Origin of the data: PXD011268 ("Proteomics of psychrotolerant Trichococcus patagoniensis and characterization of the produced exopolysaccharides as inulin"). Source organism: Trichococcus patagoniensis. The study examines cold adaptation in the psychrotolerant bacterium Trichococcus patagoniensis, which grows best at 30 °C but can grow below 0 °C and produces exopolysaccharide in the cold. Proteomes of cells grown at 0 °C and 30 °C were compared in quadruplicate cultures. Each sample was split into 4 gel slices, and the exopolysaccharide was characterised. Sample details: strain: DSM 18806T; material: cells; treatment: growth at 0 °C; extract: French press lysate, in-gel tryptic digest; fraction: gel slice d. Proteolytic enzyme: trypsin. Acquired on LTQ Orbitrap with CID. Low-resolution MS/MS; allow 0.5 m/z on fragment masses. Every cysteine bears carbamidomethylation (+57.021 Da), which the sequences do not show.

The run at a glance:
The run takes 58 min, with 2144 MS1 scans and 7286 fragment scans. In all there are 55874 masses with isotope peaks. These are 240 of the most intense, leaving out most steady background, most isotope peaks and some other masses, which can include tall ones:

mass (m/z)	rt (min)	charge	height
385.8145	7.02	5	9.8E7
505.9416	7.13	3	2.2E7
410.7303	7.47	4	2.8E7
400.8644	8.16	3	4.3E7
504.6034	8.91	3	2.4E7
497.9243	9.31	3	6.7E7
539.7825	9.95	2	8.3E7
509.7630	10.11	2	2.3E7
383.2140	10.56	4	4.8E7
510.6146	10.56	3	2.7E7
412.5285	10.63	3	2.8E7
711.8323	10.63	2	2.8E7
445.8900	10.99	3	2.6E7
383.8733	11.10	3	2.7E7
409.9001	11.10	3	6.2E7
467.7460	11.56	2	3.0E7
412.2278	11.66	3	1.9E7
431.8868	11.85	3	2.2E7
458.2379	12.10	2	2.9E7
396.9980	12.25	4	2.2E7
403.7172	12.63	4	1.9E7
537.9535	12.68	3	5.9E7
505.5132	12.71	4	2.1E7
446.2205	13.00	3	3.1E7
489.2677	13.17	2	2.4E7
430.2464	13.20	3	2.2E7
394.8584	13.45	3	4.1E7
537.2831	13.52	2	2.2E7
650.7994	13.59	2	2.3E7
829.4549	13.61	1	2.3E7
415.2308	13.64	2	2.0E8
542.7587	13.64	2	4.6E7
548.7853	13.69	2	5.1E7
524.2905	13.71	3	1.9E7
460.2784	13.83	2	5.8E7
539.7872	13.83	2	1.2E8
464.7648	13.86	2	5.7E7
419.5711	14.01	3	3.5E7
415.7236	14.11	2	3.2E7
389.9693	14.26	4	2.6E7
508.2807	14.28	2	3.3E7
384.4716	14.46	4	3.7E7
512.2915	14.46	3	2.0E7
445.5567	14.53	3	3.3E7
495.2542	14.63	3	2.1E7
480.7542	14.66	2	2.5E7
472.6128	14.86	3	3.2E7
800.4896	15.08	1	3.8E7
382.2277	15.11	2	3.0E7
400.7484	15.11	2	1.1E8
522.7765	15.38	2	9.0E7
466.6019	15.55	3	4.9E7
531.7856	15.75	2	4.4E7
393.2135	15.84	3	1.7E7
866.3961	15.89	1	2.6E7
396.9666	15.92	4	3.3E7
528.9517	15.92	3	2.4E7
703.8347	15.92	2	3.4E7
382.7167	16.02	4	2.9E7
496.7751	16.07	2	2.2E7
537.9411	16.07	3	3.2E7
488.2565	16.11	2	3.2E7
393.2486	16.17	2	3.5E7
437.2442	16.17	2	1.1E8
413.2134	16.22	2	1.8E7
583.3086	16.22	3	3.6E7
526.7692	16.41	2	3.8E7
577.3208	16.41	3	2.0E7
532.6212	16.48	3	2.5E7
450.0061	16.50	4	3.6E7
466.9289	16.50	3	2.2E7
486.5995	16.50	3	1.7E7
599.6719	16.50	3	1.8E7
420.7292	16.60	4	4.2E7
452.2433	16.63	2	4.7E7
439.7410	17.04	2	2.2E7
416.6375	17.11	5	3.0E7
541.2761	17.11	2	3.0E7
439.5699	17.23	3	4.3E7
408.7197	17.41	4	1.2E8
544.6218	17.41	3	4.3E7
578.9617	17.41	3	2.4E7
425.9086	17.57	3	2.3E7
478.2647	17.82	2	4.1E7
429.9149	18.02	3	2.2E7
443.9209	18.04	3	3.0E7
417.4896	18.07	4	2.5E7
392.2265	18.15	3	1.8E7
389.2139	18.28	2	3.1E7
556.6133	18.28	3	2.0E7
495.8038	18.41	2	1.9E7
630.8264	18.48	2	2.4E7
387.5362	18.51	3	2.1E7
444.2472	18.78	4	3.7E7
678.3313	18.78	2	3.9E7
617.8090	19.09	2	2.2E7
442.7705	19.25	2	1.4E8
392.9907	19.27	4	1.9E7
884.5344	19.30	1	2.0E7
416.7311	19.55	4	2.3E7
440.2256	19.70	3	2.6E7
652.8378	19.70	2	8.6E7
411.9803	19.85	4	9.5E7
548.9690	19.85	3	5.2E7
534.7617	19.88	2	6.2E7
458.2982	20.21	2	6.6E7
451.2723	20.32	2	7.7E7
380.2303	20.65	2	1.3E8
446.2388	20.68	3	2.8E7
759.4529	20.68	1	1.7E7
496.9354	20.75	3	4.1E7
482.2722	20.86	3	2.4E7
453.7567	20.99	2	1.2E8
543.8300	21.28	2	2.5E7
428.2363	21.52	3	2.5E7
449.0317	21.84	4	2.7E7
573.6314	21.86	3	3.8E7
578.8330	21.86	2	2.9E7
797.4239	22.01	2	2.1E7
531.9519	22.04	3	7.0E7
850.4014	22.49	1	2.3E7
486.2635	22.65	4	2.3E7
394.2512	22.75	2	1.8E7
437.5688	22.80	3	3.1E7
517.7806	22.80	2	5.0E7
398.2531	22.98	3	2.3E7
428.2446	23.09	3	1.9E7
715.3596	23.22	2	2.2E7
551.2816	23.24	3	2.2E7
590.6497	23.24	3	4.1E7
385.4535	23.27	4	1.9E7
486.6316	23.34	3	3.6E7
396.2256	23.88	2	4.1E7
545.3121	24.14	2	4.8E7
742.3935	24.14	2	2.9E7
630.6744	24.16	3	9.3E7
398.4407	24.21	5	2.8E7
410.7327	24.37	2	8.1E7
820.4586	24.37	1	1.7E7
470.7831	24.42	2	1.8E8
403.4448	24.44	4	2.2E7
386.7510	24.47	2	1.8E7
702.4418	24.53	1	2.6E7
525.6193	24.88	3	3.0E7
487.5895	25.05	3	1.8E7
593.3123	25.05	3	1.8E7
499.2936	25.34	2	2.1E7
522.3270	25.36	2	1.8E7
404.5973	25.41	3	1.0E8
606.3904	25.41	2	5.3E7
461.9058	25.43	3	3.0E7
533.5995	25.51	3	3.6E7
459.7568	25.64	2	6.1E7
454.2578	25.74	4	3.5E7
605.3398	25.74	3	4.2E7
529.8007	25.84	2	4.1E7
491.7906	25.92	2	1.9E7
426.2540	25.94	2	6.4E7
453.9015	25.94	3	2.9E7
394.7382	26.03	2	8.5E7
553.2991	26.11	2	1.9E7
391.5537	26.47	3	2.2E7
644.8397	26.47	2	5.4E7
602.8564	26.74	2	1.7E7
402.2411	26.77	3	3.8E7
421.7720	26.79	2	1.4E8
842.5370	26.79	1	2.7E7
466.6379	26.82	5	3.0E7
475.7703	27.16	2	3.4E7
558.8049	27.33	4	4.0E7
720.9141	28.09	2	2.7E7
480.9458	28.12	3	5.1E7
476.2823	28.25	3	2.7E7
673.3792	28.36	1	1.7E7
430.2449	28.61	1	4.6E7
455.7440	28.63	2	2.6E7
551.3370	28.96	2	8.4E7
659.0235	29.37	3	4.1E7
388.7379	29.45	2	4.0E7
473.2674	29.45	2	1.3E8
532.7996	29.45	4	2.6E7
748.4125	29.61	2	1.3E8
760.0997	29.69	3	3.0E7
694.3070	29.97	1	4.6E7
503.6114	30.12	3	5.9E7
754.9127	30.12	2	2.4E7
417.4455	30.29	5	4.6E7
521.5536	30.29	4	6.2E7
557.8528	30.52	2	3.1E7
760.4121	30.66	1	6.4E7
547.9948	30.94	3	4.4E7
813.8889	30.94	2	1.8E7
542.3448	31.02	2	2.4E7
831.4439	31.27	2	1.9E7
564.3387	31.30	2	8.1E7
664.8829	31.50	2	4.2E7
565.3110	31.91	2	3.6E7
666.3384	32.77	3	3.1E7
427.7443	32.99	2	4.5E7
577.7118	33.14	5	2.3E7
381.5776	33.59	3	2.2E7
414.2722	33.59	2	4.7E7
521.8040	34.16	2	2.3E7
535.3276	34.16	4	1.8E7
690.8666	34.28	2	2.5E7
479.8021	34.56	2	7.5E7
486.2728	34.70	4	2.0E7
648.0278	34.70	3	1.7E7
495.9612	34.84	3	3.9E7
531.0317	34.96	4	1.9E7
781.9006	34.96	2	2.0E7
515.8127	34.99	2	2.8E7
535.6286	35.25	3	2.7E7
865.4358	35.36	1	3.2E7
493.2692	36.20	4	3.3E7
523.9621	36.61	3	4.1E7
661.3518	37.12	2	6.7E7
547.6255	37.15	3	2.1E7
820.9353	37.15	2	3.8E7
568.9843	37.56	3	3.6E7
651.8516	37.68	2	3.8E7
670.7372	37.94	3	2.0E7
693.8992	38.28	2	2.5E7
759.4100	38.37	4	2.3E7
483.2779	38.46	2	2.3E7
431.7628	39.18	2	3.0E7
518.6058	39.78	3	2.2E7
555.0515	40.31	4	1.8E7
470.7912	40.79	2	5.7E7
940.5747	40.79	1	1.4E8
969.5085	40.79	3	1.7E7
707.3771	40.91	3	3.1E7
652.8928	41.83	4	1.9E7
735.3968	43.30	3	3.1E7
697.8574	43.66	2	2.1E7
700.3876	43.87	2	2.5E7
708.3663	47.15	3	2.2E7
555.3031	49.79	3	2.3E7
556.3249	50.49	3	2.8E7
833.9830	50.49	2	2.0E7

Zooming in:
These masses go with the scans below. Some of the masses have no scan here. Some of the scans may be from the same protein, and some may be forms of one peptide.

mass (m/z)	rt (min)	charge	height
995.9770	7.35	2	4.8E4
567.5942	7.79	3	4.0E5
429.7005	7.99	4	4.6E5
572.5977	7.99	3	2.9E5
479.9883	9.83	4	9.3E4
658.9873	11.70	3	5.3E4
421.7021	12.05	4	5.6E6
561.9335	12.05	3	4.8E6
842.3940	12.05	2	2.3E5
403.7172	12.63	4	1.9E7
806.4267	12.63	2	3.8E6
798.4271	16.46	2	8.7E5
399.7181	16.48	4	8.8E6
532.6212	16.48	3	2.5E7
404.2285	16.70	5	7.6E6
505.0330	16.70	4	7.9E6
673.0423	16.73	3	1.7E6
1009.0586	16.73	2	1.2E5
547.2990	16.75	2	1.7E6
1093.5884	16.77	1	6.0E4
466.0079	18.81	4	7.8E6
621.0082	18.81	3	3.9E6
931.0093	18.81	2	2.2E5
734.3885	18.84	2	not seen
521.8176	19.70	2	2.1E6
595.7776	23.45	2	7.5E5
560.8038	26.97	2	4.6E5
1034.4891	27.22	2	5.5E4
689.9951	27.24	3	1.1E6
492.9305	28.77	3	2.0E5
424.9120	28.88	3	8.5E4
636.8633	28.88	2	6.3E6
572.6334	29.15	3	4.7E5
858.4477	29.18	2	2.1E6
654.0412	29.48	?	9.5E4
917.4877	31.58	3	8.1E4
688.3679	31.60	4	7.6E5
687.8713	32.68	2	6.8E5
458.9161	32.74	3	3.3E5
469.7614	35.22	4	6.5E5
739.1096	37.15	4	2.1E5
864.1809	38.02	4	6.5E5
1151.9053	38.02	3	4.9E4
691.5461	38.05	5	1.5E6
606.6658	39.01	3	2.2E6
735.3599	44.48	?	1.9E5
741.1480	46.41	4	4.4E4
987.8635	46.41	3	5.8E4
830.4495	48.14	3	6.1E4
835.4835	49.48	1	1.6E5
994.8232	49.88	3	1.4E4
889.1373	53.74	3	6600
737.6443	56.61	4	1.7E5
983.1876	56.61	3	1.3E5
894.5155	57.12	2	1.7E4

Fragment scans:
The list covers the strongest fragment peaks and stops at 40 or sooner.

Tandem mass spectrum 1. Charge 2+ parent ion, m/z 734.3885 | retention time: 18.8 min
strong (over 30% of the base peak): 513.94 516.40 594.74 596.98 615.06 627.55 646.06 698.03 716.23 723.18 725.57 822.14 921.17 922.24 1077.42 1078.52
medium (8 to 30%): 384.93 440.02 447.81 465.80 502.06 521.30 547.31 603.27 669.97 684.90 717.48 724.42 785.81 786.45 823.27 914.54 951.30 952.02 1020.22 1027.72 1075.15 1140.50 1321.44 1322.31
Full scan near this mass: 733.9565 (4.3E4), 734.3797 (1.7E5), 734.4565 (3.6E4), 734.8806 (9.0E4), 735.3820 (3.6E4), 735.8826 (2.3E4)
Peaks accounted for: 521.30 -> y4, 723.18 -> y6, 822.14 -> y7, 921.17 -> y8, 1020.22 -> y9, 1077.42 -> y10, 603.27 -> y11^2+, 684.90 -> y12^2+, 447.81 -> b4, 547.31 -> b5, 646.06 -> b6, 1075.15 -> b10, 1321.44 -> b12, 725.57 -> precursor-H2O^2+, 823.27 -> y7 isotope, 922.24 -> y8 isotope, 1078.52 -> y10 isotope, 1322.31 -> b12 isotope
Top hit: VYQGVVVSDKMDK
Confidence in the match: 99%
From: Small ribosomal subunit protein uS17 (rpsQ, A0A2T5IP95)

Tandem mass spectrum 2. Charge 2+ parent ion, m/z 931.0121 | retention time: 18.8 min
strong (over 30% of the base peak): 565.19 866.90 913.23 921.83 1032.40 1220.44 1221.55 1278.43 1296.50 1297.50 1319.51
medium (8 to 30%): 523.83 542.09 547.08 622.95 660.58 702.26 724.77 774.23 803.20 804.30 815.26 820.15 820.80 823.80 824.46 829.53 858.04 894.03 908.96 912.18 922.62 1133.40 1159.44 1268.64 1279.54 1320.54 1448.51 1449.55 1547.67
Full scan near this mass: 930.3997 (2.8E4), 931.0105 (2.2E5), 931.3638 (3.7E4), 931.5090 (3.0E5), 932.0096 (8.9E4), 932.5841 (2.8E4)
Peaks accounted for: 565.19 -> y5, 702.26 -> y6, 803.20 -> y7, 1032.40 -> y9, 1133.40 -> y10, 1220.44 -> y11, 1319.51 -> y12, 1448.51 -> y13, 724.77 -> y13^2+, 1547.67 -> y14, 774.23 -> y14^2+, 823.80 -> y15^2+, 542.09 -> b5, 1159.44 -> b11, 1296.50 -> b12, 547.08 -> y5-H2O, 921.83 -> precursor-H2O^2+, 804.30 -> y7 isotope, 1221.55 -> y11 isotope, 1297.50 -> b12 isotope, 1320.54 -> y12 isotope, 1449.55 -> y13 isotope
Top hit: TIVVEVSTTKTHPTYGK
Confidence in the match: 99%
From: Small ribosomal subunit protein uS17 (rpsQ, A0A2T5IP95)

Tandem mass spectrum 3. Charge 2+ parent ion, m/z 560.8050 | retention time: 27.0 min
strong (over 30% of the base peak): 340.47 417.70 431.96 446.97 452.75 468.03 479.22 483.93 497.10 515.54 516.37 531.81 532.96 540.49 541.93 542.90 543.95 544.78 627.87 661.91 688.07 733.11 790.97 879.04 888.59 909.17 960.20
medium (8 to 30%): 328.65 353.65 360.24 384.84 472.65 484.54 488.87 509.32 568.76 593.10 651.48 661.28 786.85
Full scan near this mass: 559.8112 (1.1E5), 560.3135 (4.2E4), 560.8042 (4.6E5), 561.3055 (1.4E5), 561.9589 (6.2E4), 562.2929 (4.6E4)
Peaks accounted for: no ion series assigned
Top hit: no reliable match

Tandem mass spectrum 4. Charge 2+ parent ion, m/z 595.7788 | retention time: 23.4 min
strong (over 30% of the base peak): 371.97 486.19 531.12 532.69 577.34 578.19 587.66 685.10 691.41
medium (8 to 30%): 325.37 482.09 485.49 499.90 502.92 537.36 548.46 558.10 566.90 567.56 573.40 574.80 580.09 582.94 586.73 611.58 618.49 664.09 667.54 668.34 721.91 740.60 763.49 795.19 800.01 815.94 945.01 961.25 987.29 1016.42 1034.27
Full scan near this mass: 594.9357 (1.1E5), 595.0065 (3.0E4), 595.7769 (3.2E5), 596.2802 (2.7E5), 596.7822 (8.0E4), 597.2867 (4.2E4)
Peaks accounted for: 577.34 -> y5, 691.41 -> y6, 499.90 -> b5, 685.10 -> b7, 945.01 -> b9, 1016.42 -> b10, 987.29 -> y9-NH3, 482.09 -> b5-H2O, 586.73 -> precursor-H2O^2+, 587.66 -> precursor-NH3^2+
Top hit: ADELANAMEAR
Confidence in the match: 98%
From: Energy-coupling factor transporter transmembrane protein EcfT (ecfT, A0A2T5IHJ6)

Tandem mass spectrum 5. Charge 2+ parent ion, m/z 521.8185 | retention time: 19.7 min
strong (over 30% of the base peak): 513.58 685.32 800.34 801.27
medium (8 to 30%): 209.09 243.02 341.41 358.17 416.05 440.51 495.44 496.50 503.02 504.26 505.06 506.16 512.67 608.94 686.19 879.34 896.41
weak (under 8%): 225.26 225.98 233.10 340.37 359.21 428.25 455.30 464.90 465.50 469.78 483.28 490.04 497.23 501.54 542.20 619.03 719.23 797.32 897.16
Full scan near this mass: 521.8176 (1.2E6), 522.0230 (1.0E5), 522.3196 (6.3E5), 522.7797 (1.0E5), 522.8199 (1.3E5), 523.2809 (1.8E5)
Peaks accounted for: 416.05 -> y4, 685.32 -> y7, 800.34 -> y8, 464.90 -> y9^2+, 243.02 -> b2, 358.17 -> b3, 797.32 -> b8, 896.41 -> b9, 225.98 -> b2-NH3, 497.23 -> b5-NH3, 879.34 -> b9-NH3, 512.67 -> precursor-H2O^2+, 513.58 -> precursor-NH3^2+, 686.19 -> y7 isotope
Top hit: NKDGVIGIVK
Confidence in the match: 99%
From: Large ribosomal subunit protein uL2 (rplB, A0A2T5IPC1)

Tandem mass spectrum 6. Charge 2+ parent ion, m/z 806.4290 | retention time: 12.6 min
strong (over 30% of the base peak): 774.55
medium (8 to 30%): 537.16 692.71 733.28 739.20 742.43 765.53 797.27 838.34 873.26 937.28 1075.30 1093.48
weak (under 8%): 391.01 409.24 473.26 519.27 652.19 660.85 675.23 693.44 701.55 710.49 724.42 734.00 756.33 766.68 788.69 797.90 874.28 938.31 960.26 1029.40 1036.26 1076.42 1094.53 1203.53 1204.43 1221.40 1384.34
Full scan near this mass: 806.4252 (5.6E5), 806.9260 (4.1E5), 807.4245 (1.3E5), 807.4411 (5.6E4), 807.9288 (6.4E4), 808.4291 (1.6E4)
Peaks accounted for: 409.24 -> y3, 537.16 -> y4, 652.19 -> y5, 739.20 -> y6, 838.34 -> y7, 937.28 -> y8, 1036.26 -> y9, 1093.48 -> y10, 1221.40 -> y11, 692.71 -> y12^2+, 742.43 -> y13^2+, 675.23 -> b6, 774.55 -> b7, 873.26 -> b8, 960.26 -> b9, 756.33 -> b7-H2O, 733.28 -> b13^2+ or y13-H2O^2+, 1075.30 -> b10 or y10-H2O, 797.27 -> precursor-H2O^2+, 874.28 -> b8 isotope, 938.31 -> y8 isotope, 1094.53 -> y10 isotope
Top hit: KVYQGVVVSDKM[Oxidation]DK
Confidence in the match: 99%
From: Small ribosomal subunit protein uS17 (rpsQ, A0A2T5IP95)

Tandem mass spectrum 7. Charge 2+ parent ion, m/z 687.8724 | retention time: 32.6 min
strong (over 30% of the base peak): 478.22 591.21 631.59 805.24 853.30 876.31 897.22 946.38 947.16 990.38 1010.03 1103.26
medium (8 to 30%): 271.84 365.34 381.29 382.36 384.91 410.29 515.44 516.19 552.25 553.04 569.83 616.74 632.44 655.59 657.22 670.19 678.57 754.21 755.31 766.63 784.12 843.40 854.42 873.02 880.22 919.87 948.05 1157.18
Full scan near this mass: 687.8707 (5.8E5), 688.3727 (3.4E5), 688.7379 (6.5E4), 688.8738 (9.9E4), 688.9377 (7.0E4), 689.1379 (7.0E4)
Peaks accounted for: 478.22 -> y4, 591.21 -> y5, 805.24 -> y7, 876.31 -> y8, 990.38 -> y9, 1103.26 -> y10, 616.74 -> y11^2+, 271.84 -> b3, 384.91 -> b4, 784.12 -> b8, 897.22 -> b9, 1157.18 -> b11, 553.04 -> b6-NH3, 880.22 -> b9-NH3, 552.25 -> y10^2+ or b6-H2O, 678.57 -> precursor-H2O^2+
Top hit: AAEINADVILM[Oxidation]AK
Confidence in the match: 99%
From: Uridylate kinase (pyrH, A0A2T5IKA7)

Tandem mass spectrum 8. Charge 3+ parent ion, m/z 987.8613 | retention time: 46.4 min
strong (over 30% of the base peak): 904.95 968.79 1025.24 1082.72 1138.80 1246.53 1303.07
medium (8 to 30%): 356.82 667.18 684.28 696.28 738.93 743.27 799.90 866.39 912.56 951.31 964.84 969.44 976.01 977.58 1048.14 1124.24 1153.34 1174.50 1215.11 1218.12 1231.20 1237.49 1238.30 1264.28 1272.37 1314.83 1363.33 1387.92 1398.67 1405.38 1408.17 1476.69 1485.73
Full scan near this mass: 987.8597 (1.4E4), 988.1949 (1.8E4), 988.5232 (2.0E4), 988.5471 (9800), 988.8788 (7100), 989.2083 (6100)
Peaks accounted for: 696.28 -> y6, 866.39 -> y8, 1398.67 -> y12, 1485.73 -> y13, 743.27 -> y13^2+, 799.90 -> y14^2+, 904.95 -> y16^2+, 968.79 -> y17^2+, 684.28 -> y18^3+, 1082.72 -> y19^2+, 1138.80 -> y20^2+, 1174.50 -> y21^2+, 1218.12 -> y22^2+, 1246.53 -> y23^2+, 1303.07 -> y24^2+, 912.56 -> b10, 1476.69 -> b15, 738.93 -> b15^2+, 1215.11 -> b23^2+, 1408.17 -> b27^2+, 667.18 -> b8-H2O, 1025.24 -> y18^2+ or b11
Top hit: VSGILGSALNIKPIISCNEEGIYDTVAK
Confidence in the match: 99%
From: DegV family protein with EDD domain (C8U37_12034, A0A2T5IDA6)

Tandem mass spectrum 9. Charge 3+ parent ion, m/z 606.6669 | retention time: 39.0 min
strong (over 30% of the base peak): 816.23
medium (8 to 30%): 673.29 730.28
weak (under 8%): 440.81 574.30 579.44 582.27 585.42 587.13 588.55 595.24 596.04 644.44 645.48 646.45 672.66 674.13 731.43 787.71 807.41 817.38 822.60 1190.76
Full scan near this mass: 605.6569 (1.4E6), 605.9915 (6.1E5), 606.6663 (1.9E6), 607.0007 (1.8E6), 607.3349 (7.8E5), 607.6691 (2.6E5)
Peaks accounted for: 588.55 -> y5, 816.23 -> y15^2+, 787.71 -> b7, 673.29 -> b13^2+, 730.28 -> b14^2+
Top hit: AN[Deamidated]LKMIDGALTTDIKGR
Confidence in the match: 75%
Competing matches: something unlisted (confidence 25%)
From: DegV family protein with EDD domain (C8U37_10797, A0A2T5ILN1), if the peptide is right

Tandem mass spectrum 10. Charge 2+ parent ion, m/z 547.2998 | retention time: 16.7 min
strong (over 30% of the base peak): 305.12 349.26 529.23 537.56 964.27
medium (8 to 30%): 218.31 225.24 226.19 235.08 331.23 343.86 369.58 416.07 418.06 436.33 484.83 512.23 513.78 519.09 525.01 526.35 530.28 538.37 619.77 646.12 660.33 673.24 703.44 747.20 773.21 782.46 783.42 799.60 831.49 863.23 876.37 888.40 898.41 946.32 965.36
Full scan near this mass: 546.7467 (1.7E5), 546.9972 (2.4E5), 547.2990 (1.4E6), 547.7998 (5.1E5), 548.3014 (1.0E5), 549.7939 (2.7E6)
Peaks accounted for: 349.26 -> y3, 703.44 -> y7, 831.49 -> y8, 331.23 -> y3-H2O, 529.23 -> b5-H2O, 235.08 -> a2, 530.28 -> b5-H2O isotope
Top hit: VYQGVVVSDK
Confidence in the match: 90%
From: Small ribosomal subunit protein uS17 (rpsQ, A0A2T5IP95)

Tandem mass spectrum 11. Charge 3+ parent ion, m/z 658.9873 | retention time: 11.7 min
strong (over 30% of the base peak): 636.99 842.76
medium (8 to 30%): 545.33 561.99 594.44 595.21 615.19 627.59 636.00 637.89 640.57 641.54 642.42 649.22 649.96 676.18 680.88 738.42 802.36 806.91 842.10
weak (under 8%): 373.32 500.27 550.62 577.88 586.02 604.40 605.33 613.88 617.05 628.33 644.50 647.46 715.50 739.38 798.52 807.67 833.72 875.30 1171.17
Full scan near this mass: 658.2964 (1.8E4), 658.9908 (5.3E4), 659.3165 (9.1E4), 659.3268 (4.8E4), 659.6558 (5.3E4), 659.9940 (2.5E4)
Peaks accounted for: 545.33 -> y5, 676.18 -> y6, 875.30 -> y8, 680.88 -> y12^2+, 738.42 -> y13^2+, 806.91 -> y14^2+, 842.76 -> y15^2+, 500.27 -> b4, 615.19 -> b5, 641.54 -> b11-H2O^2+, 561.99 -> y15^3+ or b15-H2O^3+
Top hit: YKAHDENNQAKMGDVVR
Confidence in the match: 99%
From: Small ribosomal subunit protein uS17 (rpsQ, A0A2T5IP95)

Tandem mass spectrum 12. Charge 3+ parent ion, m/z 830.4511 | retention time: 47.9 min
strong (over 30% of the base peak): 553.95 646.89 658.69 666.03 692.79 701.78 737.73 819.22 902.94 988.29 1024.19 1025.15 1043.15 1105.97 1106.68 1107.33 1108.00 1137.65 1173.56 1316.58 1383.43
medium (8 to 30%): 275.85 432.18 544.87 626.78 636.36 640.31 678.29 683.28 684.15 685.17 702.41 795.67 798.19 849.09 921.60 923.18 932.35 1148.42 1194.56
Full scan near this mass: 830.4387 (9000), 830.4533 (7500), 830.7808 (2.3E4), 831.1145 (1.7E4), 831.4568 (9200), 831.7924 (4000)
Peaks accounted for: 666.03 -> y6, 553.95 -> y10^2+, 1316.58 -> y12, 658.69 -> y12^2+, 921.60 -> y17^2+, 1043.15 -> y19^2+, 1107.33 -> y20^2+, 275.85 -> b2, 1173.56 -> b10, 1383.43 -> b12, 692.79 -> b12^2+, 626.78 -> b11-H2O^2+, 683.28 -> b12-H2O^2+
Top hit: FQEEIPKTSLPLPETIAETFAK
Confidence in the match: 90%
From: DegV family protein with EDD domain (C8U37_12034, A0A2T5IDA6)

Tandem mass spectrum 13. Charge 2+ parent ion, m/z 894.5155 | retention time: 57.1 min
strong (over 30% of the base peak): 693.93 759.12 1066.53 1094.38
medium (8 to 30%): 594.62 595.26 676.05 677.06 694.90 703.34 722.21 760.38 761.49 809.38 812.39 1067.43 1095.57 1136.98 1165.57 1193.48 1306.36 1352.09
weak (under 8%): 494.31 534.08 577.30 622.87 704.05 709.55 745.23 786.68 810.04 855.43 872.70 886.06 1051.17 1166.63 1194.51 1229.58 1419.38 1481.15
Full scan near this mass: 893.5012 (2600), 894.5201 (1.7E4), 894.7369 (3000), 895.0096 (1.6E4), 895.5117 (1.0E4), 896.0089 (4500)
Peaks accounted for: 1094.38 -> y9, 1193.48 -> y10, 1306.36 -> y11, 759.12 -> y13^2+, 809.38 -> y14^2+, 595.26 -> b6, 534.08 -> y4-NH3, 577.30 -> b6-H2O, 1095.57 -> y9 isotope, 1194.51 -> y10 isotope
Top hit: AVTPILVPLFVSS[Formyl]FNR
Confidence in the match: 15%
Competing matches: AVTPILVPLFVS[Formyl]SFNR (confidence 15%); something unlisted (confidence 70%)
From: Energy-coupling factor transporter transmembrane protein EcfT (ecfT, A0A2T5IHJ6), if the peptide is right

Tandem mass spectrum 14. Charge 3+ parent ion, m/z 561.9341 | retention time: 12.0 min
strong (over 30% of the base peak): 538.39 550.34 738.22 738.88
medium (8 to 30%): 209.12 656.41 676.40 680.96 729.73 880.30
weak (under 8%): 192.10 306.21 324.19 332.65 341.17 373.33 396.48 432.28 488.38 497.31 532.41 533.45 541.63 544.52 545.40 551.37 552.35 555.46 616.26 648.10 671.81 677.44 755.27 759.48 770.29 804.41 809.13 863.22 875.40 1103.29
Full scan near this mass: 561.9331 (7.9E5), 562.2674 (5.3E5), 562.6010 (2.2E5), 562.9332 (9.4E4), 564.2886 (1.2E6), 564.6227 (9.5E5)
Relative to scan 11, the neutral mass is about 291.16 Da lighter. The peaks in common include scan 11's y5, y6, y8, y12^2+ and y13^2+. Shifted by that mass: scan 11's b4 to 209.12 (b2 here), b5 to 324.19 (b3 here).
Peaks accounted for: 373.33 -> y3, 488.38 -> y4, 545.40 -> y5, 676.40 -> y6, 804.41 -> y7, 875.40 -> y8, 616.26 -> y11^2+, 680.96 -> y12^2+, 738.22 -> y13^2+, 538.39 -> y14^3+, 209.12 -> b2, 324.19 -> b3, 809.13 -> b7, 880.30 -> b8, 656.41 -> b12^2+, 755.27 -> b14^2+, 671.81 -> y12-H2O^2+, 306.21 -> b3-H2O, 550.34 -> y10-H2O^2+ or b5-NH3, 729.73 -> y13-H2O^2+ or y13-NH3^2+, 677.44 -> y6 isotope
Top hit: AHDENNQAKMGDVVR
Confidence in the match: 99%
From: Small ribosomal subunit protein uS17 (rpsQ, A0A2T5IP95)

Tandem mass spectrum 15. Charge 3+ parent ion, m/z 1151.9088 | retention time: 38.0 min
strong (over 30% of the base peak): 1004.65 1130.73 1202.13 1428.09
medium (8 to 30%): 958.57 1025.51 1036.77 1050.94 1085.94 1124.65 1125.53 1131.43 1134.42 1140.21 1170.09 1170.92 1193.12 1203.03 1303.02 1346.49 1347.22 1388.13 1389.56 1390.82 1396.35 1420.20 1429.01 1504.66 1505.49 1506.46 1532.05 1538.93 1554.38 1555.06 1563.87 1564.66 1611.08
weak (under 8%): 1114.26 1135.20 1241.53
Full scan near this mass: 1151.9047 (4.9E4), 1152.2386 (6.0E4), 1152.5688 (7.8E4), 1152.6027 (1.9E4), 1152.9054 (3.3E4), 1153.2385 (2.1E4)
Peaks accounted for: 1025.51 -> y9, 1241.53 -> y11, 958.57 -> y17^2+, 1202.13 -> y21^2+, 1303.02 -> y23^2+, 1428.09 -> y25^2+, 1506.46 -> y27^2+, 1004.65 -> y27^3+, 1563.87 -> y28^2+, 1114.26 -> y30^3+, 1390.82 -> b25^2+, 1504.66 -> b27^2+, 1554.38 -> b28^2+, 1611.08 -> b29^2+, 1131.43 -> b11-NH3
Top hit: NNVDGVYSSDPM[Oxidation]KDLNATKFSELTHLDVISK
Confidence in the match: 90%
From: Uridylate kinase (pyrH, A0A2T5IKA7)

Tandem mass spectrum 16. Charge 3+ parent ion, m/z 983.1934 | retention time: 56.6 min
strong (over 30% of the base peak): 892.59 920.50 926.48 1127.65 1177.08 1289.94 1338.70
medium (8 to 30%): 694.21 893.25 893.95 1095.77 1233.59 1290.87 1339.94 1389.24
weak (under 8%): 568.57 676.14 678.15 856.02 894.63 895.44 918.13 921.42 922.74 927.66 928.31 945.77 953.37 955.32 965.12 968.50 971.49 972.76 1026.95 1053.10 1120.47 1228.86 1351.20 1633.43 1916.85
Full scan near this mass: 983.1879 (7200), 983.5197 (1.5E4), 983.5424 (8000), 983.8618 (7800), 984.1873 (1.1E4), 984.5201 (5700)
Peaks accounted for: 568.57 -> y10^2+, 856.02 -> y15^2+, 1127.65 -> y20^2+, 1177.08 -> y21^2+, 1233.59 -> y22^2+, 1289.94 -> y23^2+, 1338.70 -> y24^2+, 893.25 -> y24^3+, 1389.24 -> y25^2+, 926.48 -> y25^3+, 694.21 -> b7
Top hit: AVTPILVPLFVSSFNRADELANAM[Oxidation]EAR
Confidence in the match: 90%
From: Energy-coupling factor transporter transmembrane protein EcfT (ecfT, A0A2T5IHJ6)

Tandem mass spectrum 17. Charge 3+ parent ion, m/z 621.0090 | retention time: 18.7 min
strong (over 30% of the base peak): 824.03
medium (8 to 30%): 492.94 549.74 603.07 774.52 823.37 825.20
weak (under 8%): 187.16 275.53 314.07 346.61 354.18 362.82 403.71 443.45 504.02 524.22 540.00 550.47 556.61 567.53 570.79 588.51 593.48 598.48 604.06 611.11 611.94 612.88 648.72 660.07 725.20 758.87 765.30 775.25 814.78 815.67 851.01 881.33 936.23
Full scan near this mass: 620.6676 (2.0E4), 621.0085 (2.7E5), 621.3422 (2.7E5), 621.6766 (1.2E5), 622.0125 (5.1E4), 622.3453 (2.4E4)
Peaks accounted for: 567.53 -> y10^2+, 611.11 -> y11^2+, 774.52 -> y14^2+, 824.03 -> y15^2+, 549.74 -> y15^3+, 314.07 -> b3, 524.22 -> b5-H2O
Top hit: TIVVEVSTTKTHPTYGK
Confidence in the match: 90%
From: Small ribosomal subunit protein uS17 (rpsQ, A0A2T5IP95)

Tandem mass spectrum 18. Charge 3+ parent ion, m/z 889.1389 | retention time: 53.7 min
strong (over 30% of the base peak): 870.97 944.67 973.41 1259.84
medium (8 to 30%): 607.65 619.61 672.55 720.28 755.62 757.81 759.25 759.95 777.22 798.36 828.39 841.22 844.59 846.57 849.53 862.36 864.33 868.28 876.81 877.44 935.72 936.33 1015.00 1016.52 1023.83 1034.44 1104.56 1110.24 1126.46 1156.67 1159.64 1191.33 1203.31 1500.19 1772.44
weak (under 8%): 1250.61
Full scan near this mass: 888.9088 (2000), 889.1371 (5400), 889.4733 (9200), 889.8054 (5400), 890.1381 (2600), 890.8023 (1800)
Peaks accounted for: 720.28 -> y6, 777.22 -> y7, 864.33 -> y8, 1034.44 -> y10, 846.57 -> y17^2+, 944.67 -> b19^2+, 973.41 -> b20^2+, 1023.83 -> b21^2+, 1259.84 -> b25^2+, 759.25 -> y7-H2O, 1016.52 -> y10-H2O, 1015.00 -> b21-H2O^2+
Top hit: IKADGFDQVIVSAISSGLSGTCQAIK
Confidence in the match: 90%
From: DegV family protein with EDD domain (C8U37_12034, A0A2T5IDA6)

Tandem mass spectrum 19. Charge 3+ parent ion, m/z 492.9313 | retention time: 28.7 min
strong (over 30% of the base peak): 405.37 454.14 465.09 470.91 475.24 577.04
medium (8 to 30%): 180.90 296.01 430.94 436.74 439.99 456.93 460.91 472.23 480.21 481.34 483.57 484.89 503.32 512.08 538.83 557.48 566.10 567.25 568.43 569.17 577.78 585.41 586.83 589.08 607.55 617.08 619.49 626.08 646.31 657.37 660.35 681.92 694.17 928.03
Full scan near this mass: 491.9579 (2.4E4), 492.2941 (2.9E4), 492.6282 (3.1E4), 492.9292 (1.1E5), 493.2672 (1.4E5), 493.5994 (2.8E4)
Peaks accounted for: 454.14 -> y4, 577.04 -> y10^2+, 566.10 -> b4, 694.17 -> b5, 405.37 -> b6^2+, 617.08 -> b10^2+, 503.32 -> b8-H2O^2+, 296.01 -> a2
Top hit: YCLEKDTLPLPK
Confidence in the match: 99%
From: Diketogulonate reductase-like aldo/keto reductase (C8U37_103127, A0A2T5IPI7)

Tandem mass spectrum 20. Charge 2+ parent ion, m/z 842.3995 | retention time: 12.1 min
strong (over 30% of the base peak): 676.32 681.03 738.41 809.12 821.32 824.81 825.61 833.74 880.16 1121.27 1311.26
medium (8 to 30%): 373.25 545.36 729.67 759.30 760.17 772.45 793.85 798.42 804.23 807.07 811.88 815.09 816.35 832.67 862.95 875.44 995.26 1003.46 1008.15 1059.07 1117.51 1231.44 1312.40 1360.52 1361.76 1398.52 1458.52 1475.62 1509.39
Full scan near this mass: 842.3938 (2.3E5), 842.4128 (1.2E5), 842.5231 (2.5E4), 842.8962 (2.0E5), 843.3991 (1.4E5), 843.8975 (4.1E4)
The same neutral mass as scan 14, at another charge and at about the same time. Recurring here: that scan's b7, b8, y3, y5, y6, y7, y8 and y13^2+.
Peaks accounted for: 373.25 -> y3, 545.36 -> y5, 676.32 -> y6, 804.23 -> y7, 875.44 -> y8, 1003.46 -> y9, 1117.51 -> y10, 1231.44 -> y11, 1360.52 -> y12, 1475.62 -> y13, 738.41 -> y13^2+, 807.07 -> y14^2+, 681.03 -> b6, 809.12 -> b7, 880.16 -> b8, 1008.15 -> b9, 1311.26 -> b12, 1509.39 -> b14, 1458.52 -> y13-NH3, 1121.27 -> b10-H2O, 1312.40 -> b12 isotope
Top hit: AHDENNQAKMGDVVR
Confidence in the match: 99%
From: Small ribosomal subunit protein uS17 (rpsQ, A0A2T5IP95)

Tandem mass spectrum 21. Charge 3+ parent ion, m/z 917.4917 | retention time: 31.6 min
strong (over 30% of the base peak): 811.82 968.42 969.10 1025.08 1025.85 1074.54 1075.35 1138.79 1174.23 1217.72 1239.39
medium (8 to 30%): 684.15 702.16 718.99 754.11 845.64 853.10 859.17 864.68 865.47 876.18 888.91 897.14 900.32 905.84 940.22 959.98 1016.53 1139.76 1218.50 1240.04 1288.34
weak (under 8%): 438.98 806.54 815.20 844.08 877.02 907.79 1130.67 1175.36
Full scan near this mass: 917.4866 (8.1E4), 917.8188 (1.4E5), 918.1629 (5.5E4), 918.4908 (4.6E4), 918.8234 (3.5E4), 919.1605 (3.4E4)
Peaks accounted for: 718.99 -> y12^2+, 811.82 -> y14^2+, 876.18 -> y15^2+, 940.22 -> y16^2+, 968.42 -> y17^2+, 1025.08 -> y18^2+, 1074.54 -> y19^2+, 1138.79 -> y20^2+, 1174.23 -> y21^2+, 1217.72 -> y22^2+, 888.91 -> y25^3+, 702.16 -> b8, 815.20 -> b9, 1239.39 -> b24^2+, 684.15 -> y18^3+ or b8-H2O, 1016.53 -> y18-NH3^2+ or y18-H2O^2+
Top hit: SAGTSAQVLGQEGKYTLVRLNSSEVR
Confidence in the match: 99%
From: Large ribosomal subunit protein uL2 (rplB, A0A2T5IPC1)

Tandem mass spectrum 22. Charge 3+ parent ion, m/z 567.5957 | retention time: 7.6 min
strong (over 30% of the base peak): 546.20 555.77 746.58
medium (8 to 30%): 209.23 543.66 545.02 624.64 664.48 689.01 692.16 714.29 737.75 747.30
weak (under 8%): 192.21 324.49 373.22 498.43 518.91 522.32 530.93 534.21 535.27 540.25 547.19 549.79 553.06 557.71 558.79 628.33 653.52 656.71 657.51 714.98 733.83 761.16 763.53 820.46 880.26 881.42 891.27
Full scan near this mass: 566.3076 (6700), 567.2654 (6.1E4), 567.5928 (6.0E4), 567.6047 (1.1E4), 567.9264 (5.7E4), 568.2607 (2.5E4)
Peaks accounted for: 373.22 -> y3, 545.02 -> y5, 692.16 -> y6, 820.46 -> y7, 891.27 -> y8, 624.64 -> y11^2+, 689.01 -> y12^2+, 746.58 -> y13^2+, 209.23 -> b2, 881.42 -> b8, 664.48 -> b12^2+, 714.29 -> b13^2+, 737.75 -> y13-H2O^2+
Top hit: AHDENNQ[Deamidated]AKM[Oxidation]GDVVR
Confidence in the match: 35%
Competing matches: AHDENN[Deamidated]QAKM[Oxidation]GDVVR (confidence 30%); AHDEN[Deamidated]NQAKM[Oxidation]GDVVR (confidence 30%)
From: Small ribosomal subunit protein uS17 (rpsQ, A0A2T5IP95)

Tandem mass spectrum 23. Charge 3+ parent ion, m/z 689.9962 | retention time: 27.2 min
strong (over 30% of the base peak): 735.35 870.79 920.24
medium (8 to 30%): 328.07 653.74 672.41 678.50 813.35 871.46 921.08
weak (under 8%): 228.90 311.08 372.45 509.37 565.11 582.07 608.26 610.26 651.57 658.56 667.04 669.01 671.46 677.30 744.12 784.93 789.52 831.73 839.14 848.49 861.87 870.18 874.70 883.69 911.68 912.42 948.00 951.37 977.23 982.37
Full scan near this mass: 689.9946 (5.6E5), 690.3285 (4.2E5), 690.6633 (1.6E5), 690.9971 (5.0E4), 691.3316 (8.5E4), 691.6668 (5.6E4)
Against scan 15, this peptide measures about 1385.74 Da lighter. Shifted by that mass, divided by the ion's charge: that scan's y21^2+ to 509.37 (y9^2+ here), y23^2+ to 610.26 (y11^2+ here), y25^2+ to 735.35 (y13^2+ here), y27^2+ to 813.35 (y15^2+ here), y28^2+ to 870.79 (y16^2+ here).
Peaks accounted for: 509.37 -> y9^2+, 610.26 -> y11^2+, 653.74 -> y12^2+, 735.35 -> y13^2+, 784.93 -> y14^2+, 813.35 -> y15^2+, 870.79 -> y16^2+, 977.23 -> y18^2+, 228.90 -> b2, 328.07 -> b3, 311.08 -> b3-NH3, 582.07 -> b6-NH3, 744.12 -> b7-H2O, 920.24 -> y8 or y17^2+
Top hit: NNVDGVYSSDPMKDLNATK
Confidence in the match: 99%
From: Uridylate kinase (pyrH, A0A2T5IKA7)

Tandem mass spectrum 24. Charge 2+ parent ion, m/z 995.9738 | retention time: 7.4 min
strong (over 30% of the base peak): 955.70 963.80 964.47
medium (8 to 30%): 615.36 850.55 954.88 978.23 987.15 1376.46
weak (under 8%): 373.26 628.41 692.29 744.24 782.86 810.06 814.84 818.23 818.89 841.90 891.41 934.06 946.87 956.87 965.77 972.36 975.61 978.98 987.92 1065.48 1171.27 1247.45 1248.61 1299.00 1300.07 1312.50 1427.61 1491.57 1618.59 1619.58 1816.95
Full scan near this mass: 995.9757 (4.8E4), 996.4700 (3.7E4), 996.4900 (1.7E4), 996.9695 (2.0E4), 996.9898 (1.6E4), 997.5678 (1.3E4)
Compared with scan 11, this peptide measures about 15.99 Da heavier. Moved by the same mass, divided by the ion's charge: scan 11's y6 to 692.29, y8 to 891.41, y14^2+ to 814.84, y15^2+ to 850.55.
Peaks accounted for: 373.26 -> y3, 692.29 -> y6, 891.41 -> y8, 1247.45 -> y11, 1376.46 -> y12, 1491.57 -> y13, 814.84 -> y14^2+, 850.55 -> y15^2+, 744.24 -> b6, 972.36 -> b8, 1171.27 -> b10, 1618.59 -> b14, 1816.95 -> b16, 615.36 -> b5 or y11-H2O^2+, 987.15 -> precursor-H2O^2+, 1248.61 -> y11 isotope, 1619.58 -> b14 isotope
Top hit: YKAHDENNQAKM[Oxidation]GDVVR
Confidence in the match: 99%
From: Small ribosomal subunit protein uS17 (rpsQ, A0A2T5IP95)

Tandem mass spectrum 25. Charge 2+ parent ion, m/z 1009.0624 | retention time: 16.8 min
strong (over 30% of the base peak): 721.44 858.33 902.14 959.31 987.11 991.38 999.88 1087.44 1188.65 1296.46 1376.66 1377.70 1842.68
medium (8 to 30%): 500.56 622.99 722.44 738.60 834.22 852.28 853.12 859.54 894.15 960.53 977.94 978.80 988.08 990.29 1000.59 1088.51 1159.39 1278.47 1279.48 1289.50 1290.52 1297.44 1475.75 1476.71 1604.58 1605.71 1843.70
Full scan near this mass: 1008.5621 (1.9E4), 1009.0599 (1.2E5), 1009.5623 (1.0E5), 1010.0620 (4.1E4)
Against scan 2, the neutral mass is about 156.10 Da heavier. Shared peaks include that scan's b11 and b12. Moved by the same mass: that scan's y5 to 721.44 (y6 here), y6 to 858.33 (y7 here), y7 to 959.31 (y8 here), y9 to 1188.65 (y10 here), y10 to 1289.50 (y11 here).
Peaks accounted for: 721.44 -> y6, 858.33 -> y7, 959.31 -> y8, 1087.44 -> y9, 1188.65 -> y10, 1289.50 -> y11, 1376.66 -> y12, 1475.75 -> y13, 738.60 -> y13^2+, 1604.58 -> y14, 852.28 -> y15^2+, 902.14 -> y16^2+, 1159.39 -> b11, 1296.46 -> b12, 1842.68 -> b17, 1278.47 -> b12-H2O, 999.88 -> precursor-H2O^2+, 722.44 -> y6 isotope, 1088.51 -> y9 isotope, 1279.48 -> b12-H2O isotope, 1290.52 -> y11 isotope, 1297.44 -> b12 isotope, 1377.70 -> y12 isotope, 1605.71 -> y14 isotope, 1843.70 -> b17 isotope
Top hit: TIVVEVSTTKTHPTYGKR
Confidence in the match: 99%
From: Small ribosomal subunit protein uS17 (rpsQ, A0A2T5IP95)

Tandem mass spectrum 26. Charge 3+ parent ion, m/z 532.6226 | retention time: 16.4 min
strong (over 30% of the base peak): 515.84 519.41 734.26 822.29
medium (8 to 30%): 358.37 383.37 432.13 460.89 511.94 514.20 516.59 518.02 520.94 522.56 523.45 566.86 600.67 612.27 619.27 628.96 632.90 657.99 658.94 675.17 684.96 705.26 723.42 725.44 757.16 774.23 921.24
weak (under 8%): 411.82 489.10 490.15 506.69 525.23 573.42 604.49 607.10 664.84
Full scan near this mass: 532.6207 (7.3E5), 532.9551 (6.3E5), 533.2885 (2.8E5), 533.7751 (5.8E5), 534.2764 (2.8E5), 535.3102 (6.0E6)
Against scan 6, this peptide measures about 16.00 Da lighter. Shared peaks include scan 6's b6 and b7. Shifted by that mass, divided by the ion's charge: scan 6's y4 to 520.94, y6 to 723.42, y7 to 822.29, y8 to 921.24, y12^2+ to 684.96.
Peaks accounted for: 520.94 -> y4, 723.42 -> y6, 822.29 -> y7, 411.82 -> y7^2+, 921.24 -> y8, 684.96 -> y12^2+, 734.26 -> y13^2+, 490.15 -> y13^3+, 519.41 -> b4, 675.17 -> b6, 774.23 -> b7, 705.26 -> y6-H2O, 658.94 -> b12-H2O^2+, 725.44 -> b13^2+ or y13-H2O^2+
Top hit: KVYQGVVVSDKMDK
Confidence in the match: 99%
From: Small ribosomal subunit protein uS17 (rpsQ, A0A2T5IP95)

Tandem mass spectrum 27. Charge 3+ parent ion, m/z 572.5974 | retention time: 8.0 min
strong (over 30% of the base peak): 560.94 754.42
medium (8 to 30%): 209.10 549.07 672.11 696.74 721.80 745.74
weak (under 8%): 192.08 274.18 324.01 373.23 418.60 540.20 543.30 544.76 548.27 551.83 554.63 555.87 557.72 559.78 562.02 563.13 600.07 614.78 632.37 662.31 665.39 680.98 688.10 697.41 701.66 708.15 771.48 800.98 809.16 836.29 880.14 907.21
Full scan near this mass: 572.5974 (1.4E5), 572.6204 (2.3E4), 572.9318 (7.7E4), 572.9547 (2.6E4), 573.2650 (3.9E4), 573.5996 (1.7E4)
Relative to scan 20, the neutral mass is about 31.99 Da heavier. Shared peaks include scan 20's b7, b8 and y3. Moved by the same mass, divided by the ion's charge: that scan's y6 to 708.15, y7 to 836.29, y8 to 907.21, y13^2+ to 754.42.
Peaks accounted for: 274.18 -> y2, 373.23 -> y3, 708.15 -> y6, 836.29 -> y7, 418.60 -> y7^2+, 907.21 -> y8, 632.37 -> y11^2+, 696.74 -> y12^2+, 754.42 -> y13^2+, 209.10 -> b2, 324.01 -> b3, 809.16 -> b7, 880.14 -> b8, 614.78 -> b11^2+, 672.11 -> b12^2+, 721.80 -> b13^2+, 771.48 -> b14^2+, 549.07 -> b5-H2O or y14^3+, 745.74 -> y13-NH3^2+ or y13-H2O^2+
Top hit: AHDENNQAKM[Dioxidation]GDVVR
Confidence in the match: 85%
Competing matches: something unlisted (confidence 15%)
From: Small ribosomal subunit protein uS17 (rpsQ, A0A2T5IP95)

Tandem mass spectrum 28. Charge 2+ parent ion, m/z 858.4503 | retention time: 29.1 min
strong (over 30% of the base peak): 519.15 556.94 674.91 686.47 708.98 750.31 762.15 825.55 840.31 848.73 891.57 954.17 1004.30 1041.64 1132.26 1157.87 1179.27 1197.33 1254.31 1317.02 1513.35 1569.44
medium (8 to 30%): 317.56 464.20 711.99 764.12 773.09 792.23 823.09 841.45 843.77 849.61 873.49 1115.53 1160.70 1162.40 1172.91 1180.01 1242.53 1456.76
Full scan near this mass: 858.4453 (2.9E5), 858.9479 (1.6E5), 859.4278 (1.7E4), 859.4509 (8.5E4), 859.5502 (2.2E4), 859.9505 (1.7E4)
Peaks accounted for: 519.15 -> y5, 674.91 -> y7, 762.15 -> y8, 1004.30 -> y10, 1132.26 -> y11, 708.98 -> y14^2+, 773.09 -> y15^2+, 711.99 -> b7, 954.17 -> b9, 1197.33 -> b12, 1254.31 -> b13, 1569.44 -> b16, 1242.53 -> y12-H2O, 764.12 -> y15-H2O^2+, 1179.27 -> b12-H2O
Top hit: GIEVGQQIESGVGSDIK
Confidence in the match: 99%
From: Large ribosomal subunit protein uL2 (rplB, A0A2T5IPC1)

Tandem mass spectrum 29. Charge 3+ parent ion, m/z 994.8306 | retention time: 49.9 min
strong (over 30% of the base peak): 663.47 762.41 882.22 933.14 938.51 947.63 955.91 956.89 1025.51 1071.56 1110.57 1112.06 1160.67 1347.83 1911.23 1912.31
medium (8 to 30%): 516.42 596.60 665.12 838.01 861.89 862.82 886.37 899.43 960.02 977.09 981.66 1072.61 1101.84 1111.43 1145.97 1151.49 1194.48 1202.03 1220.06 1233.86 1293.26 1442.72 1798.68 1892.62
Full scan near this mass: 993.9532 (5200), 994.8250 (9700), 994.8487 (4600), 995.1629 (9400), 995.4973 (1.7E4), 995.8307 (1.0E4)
Peaks accounted for: 516.42 -> y4, 663.47 -> y5, 762.41 -> y6, 1071.56 -> y9, 882.22 -> y15^2+, 938.51 -> y16^2+, 1025.51 -> y18^2+, 1112.06 -> y20^2+, 1220.06 -> y22^2+, 1293.26 -> y23^2+, 1798.68 -> b17, 1160.67 -> b22^2+, 1233.86 -> b23^2+, 1347.83 -> b25^2+, 947.63 -> b18-H2O^2+, 1151.49 -> b22-H2O^2+, 1072.61 -> y9 isotope
Top hit: GLQVM[Oxidation]DTTASSLSM[Oxidation]DNDIPLVVFNLNR
Confidence in the match: 99%
From: Uridylate kinase (pyrH, A0A2T5IKA7)

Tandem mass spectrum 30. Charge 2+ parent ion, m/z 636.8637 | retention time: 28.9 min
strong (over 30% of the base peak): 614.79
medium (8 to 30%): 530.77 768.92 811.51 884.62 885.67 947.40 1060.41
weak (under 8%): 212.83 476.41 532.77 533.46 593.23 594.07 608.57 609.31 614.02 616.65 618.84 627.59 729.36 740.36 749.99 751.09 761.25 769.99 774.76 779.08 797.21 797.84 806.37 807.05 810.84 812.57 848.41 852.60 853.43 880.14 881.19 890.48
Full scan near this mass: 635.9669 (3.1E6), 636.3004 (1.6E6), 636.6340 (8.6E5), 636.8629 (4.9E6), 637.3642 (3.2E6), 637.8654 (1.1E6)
Peaks accounted for: 761.25 -> y7, 890.48 -> y8, 947.40 -> y9, 1060.41 -> y10, 530.77 -> y10^2+, 740.36 -> b7, 797.21 -> b8, 609.31 -> b6-H2O
Top hit: VILGEDIGTTVR
Confidence in the match: 99%
From: Uridylate kinase (pyrH, A0A2T5IKA7)

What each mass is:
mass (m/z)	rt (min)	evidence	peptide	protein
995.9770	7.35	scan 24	YKAHDENNQAKM[Oxidation]GDVVR	rpsQ
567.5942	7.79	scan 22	AHDENNQ[Deamidated]AKM[Oxidation]GDVVR (site uncertain)	rpsQ
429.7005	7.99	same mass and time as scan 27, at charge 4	AHDENNQAKM[Dioxidation]GDVVR	rpsQ
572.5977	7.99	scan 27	AHDENNQAKM[Dioxidation]GDVVR	rpsQ
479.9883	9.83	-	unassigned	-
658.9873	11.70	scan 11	YKAHDENNQAKMGDVVR	rpsQ
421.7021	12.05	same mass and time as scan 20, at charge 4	AHDENNQAKMGDVVR	rpsQ
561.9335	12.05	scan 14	AHDENNQAKMGDVVR	rpsQ
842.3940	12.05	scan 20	AHDENNQAKMGDVVR	rpsQ
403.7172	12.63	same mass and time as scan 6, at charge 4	KVYQGVVVSDKM[Oxidation]DK	rpsQ
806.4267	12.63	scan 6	KVYQGVVVSDKM[Oxidation]DK	rpsQ
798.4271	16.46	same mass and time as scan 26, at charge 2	KVYQGVVVSDKMDK	rpsQ
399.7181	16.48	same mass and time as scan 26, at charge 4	KVYQGVVVSDKMDK	rpsQ
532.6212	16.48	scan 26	KVYQGVVVSDKMDK	rpsQ
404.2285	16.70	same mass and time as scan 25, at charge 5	TIVVEVSTTKTHPTYGKR	rpsQ
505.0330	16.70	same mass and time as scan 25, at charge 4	TIVVEVSTTKTHPTYGKR	rpsQ
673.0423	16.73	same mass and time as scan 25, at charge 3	TIVVEVSTTKTHPTYGKR	rpsQ
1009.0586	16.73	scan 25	TIVVEVSTTKTHPTYGKR	rpsQ
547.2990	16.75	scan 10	VYQGVVVSDK	rpsQ
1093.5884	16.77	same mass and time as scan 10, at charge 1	VYQGVVVSDK	rpsQ
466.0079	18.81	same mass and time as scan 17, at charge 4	TIVVEVSTTKTHPTYGK	rpsQ
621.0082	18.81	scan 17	TIVVEVSTTKTHPTYGK	rpsQ
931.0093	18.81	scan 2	TIVVEVSTTKTHPTYGK	rpsQ
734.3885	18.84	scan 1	VYQGVVVSDKMDK	rpsQ
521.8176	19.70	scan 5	NKDGVIGIVK	rplB
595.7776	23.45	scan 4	ADELANAMEAR	ecfT
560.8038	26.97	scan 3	unassigned	-
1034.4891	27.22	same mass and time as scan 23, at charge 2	NNVDGVYSSDPMKDLNATK	pyrH
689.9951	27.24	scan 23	NNVDGVYSSDPMKDLNATK	pyrH
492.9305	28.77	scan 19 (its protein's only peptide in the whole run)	YCLEKDTLPLPK	Diketogulonate reductase-like aldo/keto reductase (A0A2T5IPI7) (rests on one peptide)
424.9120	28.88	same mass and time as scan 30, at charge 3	VILGEDIGTTVR	pyrH
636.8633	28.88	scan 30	VILGEDIGTTVR	pyrH
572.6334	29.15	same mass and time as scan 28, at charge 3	GIEVGQQIESGVGSDIK	rplB
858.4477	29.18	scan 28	GIEVGQQIESGVGSDIK	rplB
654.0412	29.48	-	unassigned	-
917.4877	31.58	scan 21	SAGTSAQVLGQEGKYTLVRLNSSEVR	rplB
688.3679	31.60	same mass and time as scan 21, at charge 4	SAGTSAQVLGQEGKYTLVRLNSSEVR	rplB
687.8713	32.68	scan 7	AAEINADVILM[Oxidation]AK	pyrH
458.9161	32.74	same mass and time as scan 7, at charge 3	AAEINADVILM[Oxidation]AK	pyrH
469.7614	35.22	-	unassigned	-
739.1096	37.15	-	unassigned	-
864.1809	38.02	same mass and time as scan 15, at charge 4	NNVDGVYSSDPM[Oxidation]KDLNATKFSELTHLDVISK	pyrH
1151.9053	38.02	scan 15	NNVDGVYSSDPM[Oxidation]KDLNATKFSELTHLDVISK	pyrH
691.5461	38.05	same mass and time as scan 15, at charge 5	NNVDGVYSSDPM[Oxidation]KDLNATKFSELTHLDVISK	pyrH
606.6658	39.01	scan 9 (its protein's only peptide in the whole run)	AN[Deamidated]LKMIDGALTTDIKGR (uncertain)	DegV family protein with EDD domain (A0A2T5ILN1), if the peptide is right (rests on one peptide)
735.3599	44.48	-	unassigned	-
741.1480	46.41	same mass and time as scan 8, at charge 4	VSGILGSALNIKPIISCNEEGIYDTVAK	DegV family protein with EDD domain (A0A2T5IDA6)
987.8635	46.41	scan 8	VSGILGSALNIKPIISCNEEGIYDTVAK	DegV family protein with EDD domain (A0A2T5IDA6)
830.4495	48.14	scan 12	FQEEIPKTSLPLPETIAETFAK	DegV family protein with EDD domain (A0A2T5IDA6)
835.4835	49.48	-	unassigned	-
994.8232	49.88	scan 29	GLQVM[Oxidation]DTTASSLSM[Oxidation]DNDIPLVVFNLNR	pyrH
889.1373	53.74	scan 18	IKADGFDQVIVSAISSGLSGTCQAIK	DegV family protein with EDD domain (A0A2T5IDA6)
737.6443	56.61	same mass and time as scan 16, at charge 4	AVTPILVPLFVSSFNRADELANAM[Oxidation]EAR	ecfT
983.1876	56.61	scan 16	AVTPILVPLFVSSFNRADELANAM[Oxidation]EAR	ecfT
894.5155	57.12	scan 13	AVTPILVPLFVSS[Formyl]FNR (only a guess)	ecfT, if the peptide is right

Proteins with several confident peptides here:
- Scans 1, 2, 6, 10, 11, 14, 17, 20, 22, 24, 25, 26 and 27: 7 peptides of Small ribosomal subunit protein uS17 (rpsQ, A0A2T5IP95). These scans cover residues 9-40 and 47-63 of its 88 residues.
- Scans 4 and 16: 2 peptides of Energy-coupling factor transporter transmembrane protein EcfT (ecfT, A0A2T5IHJ6). These scans cover residues 200-226 of its 265 residues. Scan 13 may belong here too.
- Scans 5, 21 and 28: 3 peptides of Large ribosomal subunit protein uL2 (rplB, A0A2T5IPC1). These scans cover residues 70-79, 109-125 and 157-182 of its 276 residues.
- Scans 7, 15, 23, 29 and 30: 5 peptides of Uridylate kinase (pyrH, A0A2T5IKA7). These scans cover residues 150-220 and 227-238 of its 240 residues.
- Scans 8, 12 and 18: 3 peptides of DegV family protein with EDD domain (C8U37_12034, A0A2T5IDA6). These scans cover residues 56-103 and 178-205 of its 287 residues.